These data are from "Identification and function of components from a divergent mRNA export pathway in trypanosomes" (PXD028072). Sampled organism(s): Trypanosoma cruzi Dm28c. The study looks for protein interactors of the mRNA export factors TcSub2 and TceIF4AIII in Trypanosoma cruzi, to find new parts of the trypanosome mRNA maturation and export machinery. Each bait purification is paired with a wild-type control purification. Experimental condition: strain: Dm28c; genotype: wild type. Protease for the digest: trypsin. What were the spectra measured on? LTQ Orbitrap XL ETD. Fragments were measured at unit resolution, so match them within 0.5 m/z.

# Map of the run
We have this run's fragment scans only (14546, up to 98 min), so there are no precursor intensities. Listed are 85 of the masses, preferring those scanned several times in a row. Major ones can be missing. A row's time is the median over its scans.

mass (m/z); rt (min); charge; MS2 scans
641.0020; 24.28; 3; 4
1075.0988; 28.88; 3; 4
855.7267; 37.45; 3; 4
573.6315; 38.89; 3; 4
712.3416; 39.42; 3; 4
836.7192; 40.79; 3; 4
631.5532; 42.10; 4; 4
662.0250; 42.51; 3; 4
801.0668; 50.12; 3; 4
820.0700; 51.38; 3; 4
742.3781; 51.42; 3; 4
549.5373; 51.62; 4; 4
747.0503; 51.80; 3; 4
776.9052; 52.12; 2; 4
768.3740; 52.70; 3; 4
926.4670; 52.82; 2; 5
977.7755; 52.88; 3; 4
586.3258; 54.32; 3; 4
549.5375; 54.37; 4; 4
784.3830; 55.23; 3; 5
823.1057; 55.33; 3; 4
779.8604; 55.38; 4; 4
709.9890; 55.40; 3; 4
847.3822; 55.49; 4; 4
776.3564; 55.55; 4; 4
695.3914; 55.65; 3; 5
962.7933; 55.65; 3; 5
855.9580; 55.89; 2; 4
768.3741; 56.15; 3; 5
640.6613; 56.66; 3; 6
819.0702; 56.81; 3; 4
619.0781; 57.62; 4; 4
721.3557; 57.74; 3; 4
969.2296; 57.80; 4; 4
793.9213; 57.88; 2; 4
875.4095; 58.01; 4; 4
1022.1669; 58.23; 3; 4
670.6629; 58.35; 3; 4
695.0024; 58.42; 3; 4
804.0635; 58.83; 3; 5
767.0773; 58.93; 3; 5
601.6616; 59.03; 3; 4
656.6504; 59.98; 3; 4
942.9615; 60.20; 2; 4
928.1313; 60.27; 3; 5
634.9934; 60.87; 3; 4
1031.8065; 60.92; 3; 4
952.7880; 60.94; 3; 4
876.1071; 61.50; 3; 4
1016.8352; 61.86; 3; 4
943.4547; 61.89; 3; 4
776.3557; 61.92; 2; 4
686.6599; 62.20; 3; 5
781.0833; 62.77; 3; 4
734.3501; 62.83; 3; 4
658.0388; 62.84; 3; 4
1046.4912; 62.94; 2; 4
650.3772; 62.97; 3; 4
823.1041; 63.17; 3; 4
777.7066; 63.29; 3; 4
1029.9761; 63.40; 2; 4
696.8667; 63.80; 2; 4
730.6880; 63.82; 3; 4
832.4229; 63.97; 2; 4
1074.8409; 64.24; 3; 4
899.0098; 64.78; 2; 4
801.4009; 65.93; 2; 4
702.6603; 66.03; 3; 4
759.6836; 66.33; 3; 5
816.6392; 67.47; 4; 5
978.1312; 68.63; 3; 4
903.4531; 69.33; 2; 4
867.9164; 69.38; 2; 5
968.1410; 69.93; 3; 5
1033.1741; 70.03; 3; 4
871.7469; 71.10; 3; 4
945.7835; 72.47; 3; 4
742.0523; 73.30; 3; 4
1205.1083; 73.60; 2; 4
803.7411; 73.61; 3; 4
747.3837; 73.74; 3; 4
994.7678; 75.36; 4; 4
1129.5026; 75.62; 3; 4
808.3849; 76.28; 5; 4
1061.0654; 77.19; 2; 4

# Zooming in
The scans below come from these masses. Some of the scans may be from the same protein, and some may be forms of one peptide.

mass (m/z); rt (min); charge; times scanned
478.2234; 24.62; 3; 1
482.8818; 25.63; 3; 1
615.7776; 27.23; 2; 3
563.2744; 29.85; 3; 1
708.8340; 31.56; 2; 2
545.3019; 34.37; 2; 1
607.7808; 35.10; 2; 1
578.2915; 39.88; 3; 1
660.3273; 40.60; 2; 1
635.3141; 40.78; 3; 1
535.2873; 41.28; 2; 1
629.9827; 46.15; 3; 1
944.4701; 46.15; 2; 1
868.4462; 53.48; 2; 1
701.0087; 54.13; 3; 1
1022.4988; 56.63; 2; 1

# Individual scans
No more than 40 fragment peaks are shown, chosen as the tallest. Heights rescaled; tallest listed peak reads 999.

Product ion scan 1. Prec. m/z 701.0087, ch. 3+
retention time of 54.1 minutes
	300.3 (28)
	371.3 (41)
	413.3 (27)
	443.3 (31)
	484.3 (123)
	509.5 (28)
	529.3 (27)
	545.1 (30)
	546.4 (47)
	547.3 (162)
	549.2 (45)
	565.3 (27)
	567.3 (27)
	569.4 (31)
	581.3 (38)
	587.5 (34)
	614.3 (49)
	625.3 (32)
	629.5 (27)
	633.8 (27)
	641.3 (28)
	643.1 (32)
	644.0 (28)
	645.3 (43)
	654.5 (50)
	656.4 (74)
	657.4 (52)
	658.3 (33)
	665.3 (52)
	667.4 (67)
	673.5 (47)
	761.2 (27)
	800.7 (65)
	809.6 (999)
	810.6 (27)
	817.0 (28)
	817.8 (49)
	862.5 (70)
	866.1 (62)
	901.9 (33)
Top candidate: ADIALPC(cam)ATQNELELEDAK (90%)
Protein: Glutamate dehydrogenase (C4B63_57g131, O61083)
Ions assigned:
300.3 → b3
371.3 → b4
484.3 → b5
581.3 → b6
809.6 → y14^2
866.1 → y15^2

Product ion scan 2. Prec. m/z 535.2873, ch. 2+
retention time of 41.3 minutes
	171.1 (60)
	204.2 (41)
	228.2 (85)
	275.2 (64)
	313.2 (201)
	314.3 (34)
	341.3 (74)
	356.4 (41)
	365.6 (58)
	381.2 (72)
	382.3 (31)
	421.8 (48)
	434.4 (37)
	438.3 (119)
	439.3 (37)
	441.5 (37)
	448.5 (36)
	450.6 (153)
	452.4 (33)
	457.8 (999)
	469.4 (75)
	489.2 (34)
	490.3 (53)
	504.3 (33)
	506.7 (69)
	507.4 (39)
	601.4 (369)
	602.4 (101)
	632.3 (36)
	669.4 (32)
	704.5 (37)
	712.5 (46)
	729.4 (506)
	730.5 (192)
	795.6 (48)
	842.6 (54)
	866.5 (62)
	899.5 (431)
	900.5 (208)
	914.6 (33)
Top candidate: GLGLQYYAGK (99%)
Protein: Glutamate dehydrogenase (C4B63_57g131, O61083)
Ions assigned:
171.1 → b2
204.2 → y2
228.2 → b3
275.2 → y3
313.2 → a4
341.3 → b4
421.8 → y7^2
438.3 → y4
439.3 → y4+i
450.6 → y8^2
452.4 → b5-NH3
469.4 → b5
601.4 → y5
602.4 → y5+i
632.3 → b6
729.4 → y6
730.5 → y6+i
795.6 → b7
842.6 → y7
866.5 → b8
899.5 → y8
900.5 → y8+i

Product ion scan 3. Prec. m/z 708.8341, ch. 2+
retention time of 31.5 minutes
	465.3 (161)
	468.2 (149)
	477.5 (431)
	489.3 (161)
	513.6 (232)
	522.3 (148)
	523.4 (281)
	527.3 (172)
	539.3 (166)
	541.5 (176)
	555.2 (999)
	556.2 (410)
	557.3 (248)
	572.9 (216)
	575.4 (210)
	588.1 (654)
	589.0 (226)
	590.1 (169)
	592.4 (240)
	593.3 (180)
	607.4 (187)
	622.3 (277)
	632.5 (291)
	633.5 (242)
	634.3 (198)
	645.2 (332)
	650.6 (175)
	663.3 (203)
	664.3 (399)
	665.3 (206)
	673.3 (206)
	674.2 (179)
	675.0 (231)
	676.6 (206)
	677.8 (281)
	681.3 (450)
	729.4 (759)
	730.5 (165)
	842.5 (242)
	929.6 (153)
Top candidate: EIMNSIHDAC(cam)VK (99%)
Protein: Glutamate dehydrogenase (C4B63_57g131, O61083)
Ions assigned:
465.3 → y8^2
477.5 → y4
575.4 → b5
588.1 → y10^2
592.4 → y5
729.4 → y6
730.5 → y6+i
842.5 → y7
929.6 → y8

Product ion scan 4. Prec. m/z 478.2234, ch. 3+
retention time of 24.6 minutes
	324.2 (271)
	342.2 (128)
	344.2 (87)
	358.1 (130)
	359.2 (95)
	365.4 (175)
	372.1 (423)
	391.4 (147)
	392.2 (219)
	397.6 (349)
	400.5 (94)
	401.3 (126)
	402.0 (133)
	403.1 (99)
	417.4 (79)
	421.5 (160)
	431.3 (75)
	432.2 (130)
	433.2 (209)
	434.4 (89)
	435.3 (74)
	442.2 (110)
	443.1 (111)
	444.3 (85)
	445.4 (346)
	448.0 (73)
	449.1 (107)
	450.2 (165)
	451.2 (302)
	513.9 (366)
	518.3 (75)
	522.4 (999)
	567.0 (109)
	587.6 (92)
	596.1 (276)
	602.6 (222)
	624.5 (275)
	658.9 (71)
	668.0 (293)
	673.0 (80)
Top candidate: EIM(ox)NSIHDAC(cam)VK (90%)
Protein: Glutamate dehydrogenase (C4B63_57g131, O61083)
Ions assigned:
365.4 → y6^2
372.1 → b3-H2O
397.6 → y10^3
421.5 → b7^2 or y7^2
522.4 → y9^2
596.1 → y10^2

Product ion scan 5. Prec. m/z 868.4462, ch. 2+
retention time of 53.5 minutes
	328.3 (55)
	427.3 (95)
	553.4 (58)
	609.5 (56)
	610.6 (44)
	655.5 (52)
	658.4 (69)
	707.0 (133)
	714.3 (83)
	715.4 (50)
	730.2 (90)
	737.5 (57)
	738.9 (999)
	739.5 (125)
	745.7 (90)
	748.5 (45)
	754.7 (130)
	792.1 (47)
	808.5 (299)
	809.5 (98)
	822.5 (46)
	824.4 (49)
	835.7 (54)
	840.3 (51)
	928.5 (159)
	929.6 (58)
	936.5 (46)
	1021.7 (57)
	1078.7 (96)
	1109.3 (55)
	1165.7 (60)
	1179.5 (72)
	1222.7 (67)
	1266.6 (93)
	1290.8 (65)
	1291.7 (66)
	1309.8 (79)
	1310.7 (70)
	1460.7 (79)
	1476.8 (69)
Top candidate: (fo)-TVVVSGSGNVAQYAVEK (90%)
Protein: Glutamate dehydrogenase (C4B63_57g131, O61083)
Ions assigned:
328.3 → b3
427.3 → b4
553.4 → b6-H2O
609.5 → y5
655.5 → y13^2
658.4 → b7
737.5 → y6
745.7 → y15-H2O^2
754.7 → y15^2
808.5 → y7
809.5 → y7+i
928.5 → b10
929.6 → b10+i
1021.7 → y9
1078.7 → y10
1165.7 → y11
1222.7 → y12
1290.8 → b13
1291.7 → y13-H2O
1309.8 → y13
1310.7 → y13+i

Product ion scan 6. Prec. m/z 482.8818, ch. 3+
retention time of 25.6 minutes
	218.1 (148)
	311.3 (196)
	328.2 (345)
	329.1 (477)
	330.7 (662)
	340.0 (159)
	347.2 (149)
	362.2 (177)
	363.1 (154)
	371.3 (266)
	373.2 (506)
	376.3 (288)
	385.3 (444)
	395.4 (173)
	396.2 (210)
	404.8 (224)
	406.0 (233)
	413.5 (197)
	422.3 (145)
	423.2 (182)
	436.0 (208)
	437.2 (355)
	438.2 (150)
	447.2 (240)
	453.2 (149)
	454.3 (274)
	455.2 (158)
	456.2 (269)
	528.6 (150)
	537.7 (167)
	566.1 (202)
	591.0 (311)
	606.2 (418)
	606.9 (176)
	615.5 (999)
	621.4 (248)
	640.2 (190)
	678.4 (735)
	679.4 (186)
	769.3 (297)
Top candidate: GC(cam)VHDAEGFTPEK (99%)
Protein: Glutamate dehydrogenase (C4B63_57g131, O61083)
Ions assigned:
218.1 → b2
311.3 → y5^2
340.0 → y6^2
373.2 → y3
376.3 → b7-H2O^2
385.3 → b7^2
454.3 → b4
537.7 → b10^2
566.1 → y10^2
615.5 → y11^2
621.4 → y5
640.2 → b6
678.4 → y6
679.4 → y6+i
769.3 → b7

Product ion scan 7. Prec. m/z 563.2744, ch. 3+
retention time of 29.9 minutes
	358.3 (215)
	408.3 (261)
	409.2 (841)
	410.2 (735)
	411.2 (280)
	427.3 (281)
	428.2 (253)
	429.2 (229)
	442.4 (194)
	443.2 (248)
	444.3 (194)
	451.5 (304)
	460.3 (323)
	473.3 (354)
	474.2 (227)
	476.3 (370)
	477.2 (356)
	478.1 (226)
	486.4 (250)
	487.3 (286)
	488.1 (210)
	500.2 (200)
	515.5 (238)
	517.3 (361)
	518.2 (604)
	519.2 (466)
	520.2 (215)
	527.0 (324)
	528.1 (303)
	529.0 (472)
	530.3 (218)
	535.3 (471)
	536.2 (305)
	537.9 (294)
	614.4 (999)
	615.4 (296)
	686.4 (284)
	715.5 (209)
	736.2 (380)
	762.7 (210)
Relative to scan 6, the neutral mass is about 241.18 Da heavier. Recurring here: scan 6's b10^2. Moved by the same mass, divided by the ion's charge: scan 6's y3 to 614.4 (y5 here), y6^2 to 460.3 (y8^2 here), y10^2 to 686.4 (y12^2 here), y11^2 to 736.2 (y13^2 here).
Top candidate: GC(cam)VHDAEGFTPEKLK (90%)
Protein: Glutamate dehydrogenase (C4B63_57g131, O61083)
Ions assigned:
358.3 → y6^2
460.3 → y8^2
487.3 → b9^2
517.3 → y4
537.9 → b10^2
614.4 → y5
615.4 → y5+i
686.4 → y12^2
715.5 → y6
736.2 → y13^2

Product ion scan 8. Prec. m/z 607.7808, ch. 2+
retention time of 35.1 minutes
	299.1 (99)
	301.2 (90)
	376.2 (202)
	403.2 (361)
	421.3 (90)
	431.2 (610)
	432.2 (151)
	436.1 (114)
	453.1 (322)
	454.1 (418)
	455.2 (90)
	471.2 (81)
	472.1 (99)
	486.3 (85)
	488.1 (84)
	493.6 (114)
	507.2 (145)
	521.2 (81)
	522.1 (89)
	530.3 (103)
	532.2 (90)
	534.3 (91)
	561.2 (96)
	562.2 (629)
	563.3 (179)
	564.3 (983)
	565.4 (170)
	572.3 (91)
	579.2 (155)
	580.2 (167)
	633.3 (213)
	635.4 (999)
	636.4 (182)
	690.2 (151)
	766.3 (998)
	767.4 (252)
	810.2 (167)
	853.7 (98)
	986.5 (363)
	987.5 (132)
Top candidate: EVGYMAGMTQK (99%)
Protein: Glutamate dehydrogenase (C4B63_57g131, O61083)
Ions assigned:
376.2 → y3
421.3 → a4
431.2 → b4-H2O
432.2 → b4-H2O+i
507.2 → y4
562.2 → b5-H2O
563.3 → b5-H2O+i
564.3 → y5
565.4 → y5+i
580.2 → b5
633.3 → b6-H2O
635.4 → y6
636.4 → y6+i
766.3 → y7
767.4 → y7+i
986.5 → y9
987.5 → y9+i

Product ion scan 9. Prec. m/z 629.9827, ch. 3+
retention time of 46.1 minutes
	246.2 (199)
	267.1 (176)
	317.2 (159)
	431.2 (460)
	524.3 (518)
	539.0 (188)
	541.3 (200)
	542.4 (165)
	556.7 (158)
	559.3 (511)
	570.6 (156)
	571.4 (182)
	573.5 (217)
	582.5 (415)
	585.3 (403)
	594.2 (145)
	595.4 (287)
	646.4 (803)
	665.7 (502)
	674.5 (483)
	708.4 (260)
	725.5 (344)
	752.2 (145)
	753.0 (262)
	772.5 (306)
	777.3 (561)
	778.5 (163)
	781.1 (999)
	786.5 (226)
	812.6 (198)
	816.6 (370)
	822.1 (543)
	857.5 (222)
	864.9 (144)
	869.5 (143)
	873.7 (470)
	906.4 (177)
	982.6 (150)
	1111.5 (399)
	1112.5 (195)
Top candidate: AANAGGVAISGLEMSQNAAR (99%)
Protein: Glutamate dehydrogenase (C4B63_57g131, O61083)
Ions assigned:
246.2 → y2
317.2 → y3
431.2 → y4
539.0 → y10^2
541.3 → b7
556.7 → b13^2
559.3 → y5
573.5 → y11-H2O^2
582.5 → y11^2
595.4 → b8-NH3
646.4 → y6
665.7 → b15^2
674.5 → y13^2
708.4 → b9-NH3
725.5 → b9
752.2 → y15^2
777.3 → y7
778.5 → y7+i
781.1 → y16^2
786.5 → b17^2
816.6 → y17^2
822.1 → b18^2
857.5 → b19^2
864.9 → y18-NH3^2 or y18-H2O^2
869.5 → b11
873.7 → y18^2
906.4 → y8
982.6 → b12
1111.5 → b13
1112.5 → b13+i

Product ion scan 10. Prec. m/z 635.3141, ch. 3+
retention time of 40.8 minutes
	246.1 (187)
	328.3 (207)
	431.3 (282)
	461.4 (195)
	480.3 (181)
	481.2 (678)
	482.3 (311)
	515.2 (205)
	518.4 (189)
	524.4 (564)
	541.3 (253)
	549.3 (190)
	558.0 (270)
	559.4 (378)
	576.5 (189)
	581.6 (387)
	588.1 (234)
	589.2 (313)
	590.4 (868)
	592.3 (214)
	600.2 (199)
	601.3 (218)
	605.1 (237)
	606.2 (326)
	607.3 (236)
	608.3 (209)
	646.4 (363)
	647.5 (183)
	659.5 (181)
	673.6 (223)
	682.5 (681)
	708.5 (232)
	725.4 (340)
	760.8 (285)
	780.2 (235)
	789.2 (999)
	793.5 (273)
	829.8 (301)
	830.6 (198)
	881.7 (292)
Compared with scan 9, the neutral mass is about 15.99 Da heavier. Shared peaks include scan 9's b7, b9, y2, y4, y5 and y6. Moved by the same mass, divided by the ion's charge: that scan's b18^2 to 829.8, y7 to 793.5, y11^2 to 590.4, y13^2 to 682.5, y16^2 to 789.2.
Top candidate: AANAGGVAISGLEM(ox)SQNAAR (99%)
Protein: Glutamate dehydrogenase (C4B63_57g131, O61083)
Ions assigned:
246.1 → y2
328.3 → b4
431.3 → y4
518.4 → y9^2
541.3 → b7
559.4 → y5
590.4 → y11^2
646.4 → y6
647.5 → y6+i
673.6 → b15^2 or y13-H2O^2
682.5 → y13^2
708.5 → b9-NH3
725.4 → b9
760.8 → y15^2
789.2 → y16^2
793.5 → y7
829.8 → b18^2
881.7 → y18^2

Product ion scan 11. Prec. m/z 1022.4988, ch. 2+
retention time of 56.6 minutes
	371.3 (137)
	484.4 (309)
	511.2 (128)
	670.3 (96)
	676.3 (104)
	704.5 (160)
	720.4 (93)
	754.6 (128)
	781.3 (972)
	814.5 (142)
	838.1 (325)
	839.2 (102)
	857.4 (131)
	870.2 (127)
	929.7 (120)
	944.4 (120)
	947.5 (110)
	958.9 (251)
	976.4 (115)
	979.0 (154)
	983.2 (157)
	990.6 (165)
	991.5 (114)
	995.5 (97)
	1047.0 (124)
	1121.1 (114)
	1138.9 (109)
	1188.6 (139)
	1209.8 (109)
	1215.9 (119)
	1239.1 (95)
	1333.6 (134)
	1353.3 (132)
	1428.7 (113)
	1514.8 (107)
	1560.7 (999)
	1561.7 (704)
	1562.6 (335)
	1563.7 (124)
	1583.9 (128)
Compared with scan 1, the neutral mass is about 57.02 Da lighter. Shared peaks include that scan's b4 and b5. Moved by the same mass, divided by the ion's charge: scan 1's y14^2 to 781.3.
Top candidate: ADIALPCATQNELELEDAK (80%)
Protein: Glutamate dehydrogenase (C4B63_57g131, O61083), if the peptide is right
Ions assigned:
371.3 → b4
484.4 → b5
704.5 → y6
781.3 → y14^2
929.7 → y17^2
1188.6 → y10
1560.7 → y14
1561.7 → y14+i

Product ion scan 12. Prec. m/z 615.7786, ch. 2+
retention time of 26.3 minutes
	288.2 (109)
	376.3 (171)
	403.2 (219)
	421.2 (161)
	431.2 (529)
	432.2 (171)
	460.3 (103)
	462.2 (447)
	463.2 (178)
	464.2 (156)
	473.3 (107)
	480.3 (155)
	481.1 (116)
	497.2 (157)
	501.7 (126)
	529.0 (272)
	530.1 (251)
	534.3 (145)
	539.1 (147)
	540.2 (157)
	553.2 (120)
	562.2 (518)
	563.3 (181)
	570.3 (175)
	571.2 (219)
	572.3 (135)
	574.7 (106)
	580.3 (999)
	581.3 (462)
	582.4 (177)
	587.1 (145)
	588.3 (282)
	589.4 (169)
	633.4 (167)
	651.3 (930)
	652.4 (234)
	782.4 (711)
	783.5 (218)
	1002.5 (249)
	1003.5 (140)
Compared with scan 8, the neutral mass is about 16.00 Da heavier. Shared peaks include scan 8's y3. Shifted by that mass: that scan's y5 to 580.3, y6 to 651.3, y7 to 782.4, y9 to 1002.5.
Top candidate: EVGYMAGM(ox)TQK (99%)
Protein: Glutamate dehydrogenase (C4B63_57g131, O61083)
Ions assigned:
376.3 → y3
421.2 → a4
431.2 → b4-H2O
432.2 → b4-H2O+i
473.3 → y8^2
562.2 → b5-H2O
580.3 → y5
581.3 → y5+i
633.4 → b6-H2O or y6-H2O
651.3 → y6
652.4 → y6+i
782.4 → y7
783.5 → y7+i
1002.5 → y9
1003.5 → y9+i

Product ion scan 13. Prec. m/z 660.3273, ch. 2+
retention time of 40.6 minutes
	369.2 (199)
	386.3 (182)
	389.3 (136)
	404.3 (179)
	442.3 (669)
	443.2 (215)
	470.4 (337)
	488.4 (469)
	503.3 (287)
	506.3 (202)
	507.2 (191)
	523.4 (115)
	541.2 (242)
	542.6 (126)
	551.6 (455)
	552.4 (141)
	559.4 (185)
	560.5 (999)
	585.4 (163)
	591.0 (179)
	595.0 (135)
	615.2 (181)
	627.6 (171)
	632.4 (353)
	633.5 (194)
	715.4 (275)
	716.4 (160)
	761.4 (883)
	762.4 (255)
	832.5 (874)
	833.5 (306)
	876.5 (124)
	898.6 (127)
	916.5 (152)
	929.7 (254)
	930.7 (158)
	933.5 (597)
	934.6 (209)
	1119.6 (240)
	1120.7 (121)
Top candidate: LSWTAEEVEQK (99%)
Protein: Glutamate dehydrogenase (C4B63_57g131, O61083)
Ions assigned:
369.2 → b3-H2O
386.3 → y3-H2O
404.3 → y3
470.4 → b4-H2O
488.4 → b4
503.3 → y4
541.2 → b5-H2O
559.4 → b5
560.5 → y9^2
632.4 → y5
633.5 → y5+i
761.4 → y6
762.4 → y6+i
832.5 → y7
833.5 → y7+i
916.5 → b8
933.5 → y8
934.6 → y8+i
1119.6 → y9
1120.7 → y9+i

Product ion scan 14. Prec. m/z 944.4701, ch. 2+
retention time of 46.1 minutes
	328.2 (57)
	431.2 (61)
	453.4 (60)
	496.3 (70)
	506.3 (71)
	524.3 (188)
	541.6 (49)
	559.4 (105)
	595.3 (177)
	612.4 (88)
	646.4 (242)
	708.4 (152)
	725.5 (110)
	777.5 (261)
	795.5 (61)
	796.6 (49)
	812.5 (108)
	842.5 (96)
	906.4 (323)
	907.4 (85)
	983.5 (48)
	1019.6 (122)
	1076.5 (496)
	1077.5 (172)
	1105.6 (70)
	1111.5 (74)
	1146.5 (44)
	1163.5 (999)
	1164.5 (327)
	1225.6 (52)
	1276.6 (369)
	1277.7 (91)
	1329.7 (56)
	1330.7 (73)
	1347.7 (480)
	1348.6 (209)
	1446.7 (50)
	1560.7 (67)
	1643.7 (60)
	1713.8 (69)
The same neutral mass as scan 9, at another charge and at about the same time. The peaks in common include scan 9's b9, b13, y4, y5, y6, y7 and y8.
Top candidate: AANAGGVAISGLEMSQNAAR (99%)
Protein: Glutamate dehydrogenase (C4B63_57g131, O61083)
Ions assigned:
328.2 → b4
431.2 → y4
524.3 → b7-NH3
559.4 → y5
595.3 → b8-NH3
612.4 → b8
646.4 → y6
708.4 → b9-NH3
725.5 → b9
777.5 → y7
795.5 → b10-NH3
812.5 → b10
906.4 → y8
907.4 → y8+i
1019.6 → y9
1076.5 → y10
1077.5 → y10+i
1111.5 → b13
1146.5 → y11-NH3
1163.5 → y11
1164.5 → y11+i
1225.6 → b14-NH3
1276.6 → y12
1277.7 → y12+i
1330.7 → y13-NH3
1347.7 → y13
1348.6 → y13+i
1446.7 → y14
1560.7 → y16
1713.8 → b19

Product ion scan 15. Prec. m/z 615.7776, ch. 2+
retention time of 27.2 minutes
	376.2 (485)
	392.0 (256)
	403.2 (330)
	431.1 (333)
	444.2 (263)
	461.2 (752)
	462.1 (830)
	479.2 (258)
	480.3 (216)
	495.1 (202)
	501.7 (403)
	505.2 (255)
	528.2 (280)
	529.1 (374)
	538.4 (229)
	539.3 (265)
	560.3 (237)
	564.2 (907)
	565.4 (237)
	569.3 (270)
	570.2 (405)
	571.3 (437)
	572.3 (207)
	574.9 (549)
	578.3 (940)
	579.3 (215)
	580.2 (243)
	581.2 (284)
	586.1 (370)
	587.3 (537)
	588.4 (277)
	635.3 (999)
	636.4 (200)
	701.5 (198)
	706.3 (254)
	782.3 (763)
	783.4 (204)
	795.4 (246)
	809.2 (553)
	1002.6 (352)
Same precursor as scan 12. A modification may sit on another residue here, which would move the fragments between the two sites. Recurring here: that scan's y3, y7 and y9.
Top candidate: EVGYM(ox)AGMTQK (99%)
Protein: Glutamate dehydrogenase (C4B63_57g131, O61083)
Ions assigned:
376.2 → y3
392.0 → y7^2
431.1 → b4-H2O
501.7 → y9^2
564.2 → y5
565.4 → y5+i
635.3 → y6
636.4 → y6+i
706.3 → b7-H2O
782.3 → y7
783.4 → y7+i
1002.6 → y9

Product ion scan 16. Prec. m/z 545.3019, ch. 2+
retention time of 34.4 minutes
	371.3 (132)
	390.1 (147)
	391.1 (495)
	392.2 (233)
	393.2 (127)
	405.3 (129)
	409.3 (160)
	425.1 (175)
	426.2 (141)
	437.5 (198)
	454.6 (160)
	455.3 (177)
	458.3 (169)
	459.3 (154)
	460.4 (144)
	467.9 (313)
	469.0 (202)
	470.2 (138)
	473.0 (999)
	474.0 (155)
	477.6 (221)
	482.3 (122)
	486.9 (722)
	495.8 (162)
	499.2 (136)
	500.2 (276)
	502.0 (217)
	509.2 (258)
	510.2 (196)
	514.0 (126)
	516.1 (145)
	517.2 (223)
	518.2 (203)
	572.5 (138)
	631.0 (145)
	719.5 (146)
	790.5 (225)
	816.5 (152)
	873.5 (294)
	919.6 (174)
Top candidate: VAEAM(ox)KGLGVV (99%)
Protein: Glutamate dehydrogenase (C4B63_57g131, O61083)
Ions assigned:
371.3 → b4
486.9 → b10^2 or y10-H2O^2
495.8 → y10^2
500.2 → b5-H2O
572.5 → y6
719.5 → y7
790.5 → y8
816.5 → b8
873.5 → b9
919.6 → y9

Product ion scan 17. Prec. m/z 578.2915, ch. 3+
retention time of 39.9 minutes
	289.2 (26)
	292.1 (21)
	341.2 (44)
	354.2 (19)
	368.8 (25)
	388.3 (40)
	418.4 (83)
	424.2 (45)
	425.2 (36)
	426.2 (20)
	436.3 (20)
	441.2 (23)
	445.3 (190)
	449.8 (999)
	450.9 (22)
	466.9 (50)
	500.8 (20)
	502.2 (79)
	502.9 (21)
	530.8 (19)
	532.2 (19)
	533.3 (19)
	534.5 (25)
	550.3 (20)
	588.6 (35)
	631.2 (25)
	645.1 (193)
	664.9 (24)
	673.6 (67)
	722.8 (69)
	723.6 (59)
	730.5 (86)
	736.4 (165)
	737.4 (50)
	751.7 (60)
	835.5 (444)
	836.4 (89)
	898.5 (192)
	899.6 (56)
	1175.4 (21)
Top candidate: HIGPDTDVPAGDIGVGGR (99%)
Protein: Glutamate dehydrogenase (C4B63_57g131, O61083)
Ions assigned:
289.2 → y3
368.8 → b7^2
388.3 → y4
418.4 → b8^2
445.3 → y5
449.8 → y10^2
466.9 → b9^2
588.6 → b12^2
645.1 → b13^2
722.8 → b15^2
730.5 → y8
736.4 → b7
737.4 → b7+i
751.7 → b16^2
835.5 → b8
836.4 → b8+i
898.5 → y10
899.6 → y10+i

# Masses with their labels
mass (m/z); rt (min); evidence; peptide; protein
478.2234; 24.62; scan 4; EIM(ox)NSIHDAC(cam)VK; Glutamate dehydrogenase (O61083)
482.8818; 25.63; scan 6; GC(cam)VHDAEGFTPEK; Glutamate dehydrogenase (O61083)
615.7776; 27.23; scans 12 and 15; EVGYMAGM(ox)TQK; Glutamate dehydrogenase (O61083)
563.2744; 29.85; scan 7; GC(cam)VHDAEGFTPEKLK; Glutamate dehydrogenase (O61083)
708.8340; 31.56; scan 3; EIMNSIHDAC(cam)VK; Glutamate dehydrogenase (O61083)
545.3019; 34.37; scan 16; VAEAM(ox)KGLGVV; Glutamate dehydrogenase (O61083)
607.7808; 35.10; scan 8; EVGYMAGMTQK; Glutamate dehydrogenase (O61083)
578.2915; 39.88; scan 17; HIGPDTDVPAGDIGVGGR; Glutamate dehydrogenase (O61083)
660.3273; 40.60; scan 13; LSWTAEEVEQK; Glutamate dehydrogenase (O61083)
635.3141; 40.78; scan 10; AANAGGVAISGLEM(ox)SQNAAR; Glutamate dehydrogenase (O61083)
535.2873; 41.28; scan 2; GLGLQYYAGK; Glutamate dehydrogenase (O61083)
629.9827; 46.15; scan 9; AANAGGVAISGLEMSQNAAR; Glutamate dehydrogenase (O61083)
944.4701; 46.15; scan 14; AANAGGVAISGLEMSQNAAR; Glutamate dehydrogenase (O61083)
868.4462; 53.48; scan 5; (fo)-TVVVSGSGNVAQYAVEK; Glutamate dehydrogenase (O61083)
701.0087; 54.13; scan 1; ADIALPC(cam)ATQNELELEDAK; Glutamate dehydrogenase (O61083)
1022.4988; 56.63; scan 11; ADIALPCATQNELELEDAK (uncertain); Glutamate dehydrogenase (O61083), if the peptide is right

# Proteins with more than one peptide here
- Scans 1, 2, 3, 4, 5, 6, 7, 8, 9, 10, 12, 13, 14, 15, 16 and 17: 11 peptides of Glutamate dehydrogenase (C4B63_57g131, O61083). These scans cover residues 157-185, 234-250, 266-280, 299-308, 315-333, 371-401, 404-415 and 437-447 of its 447 residues. Scan 11 may belong here too.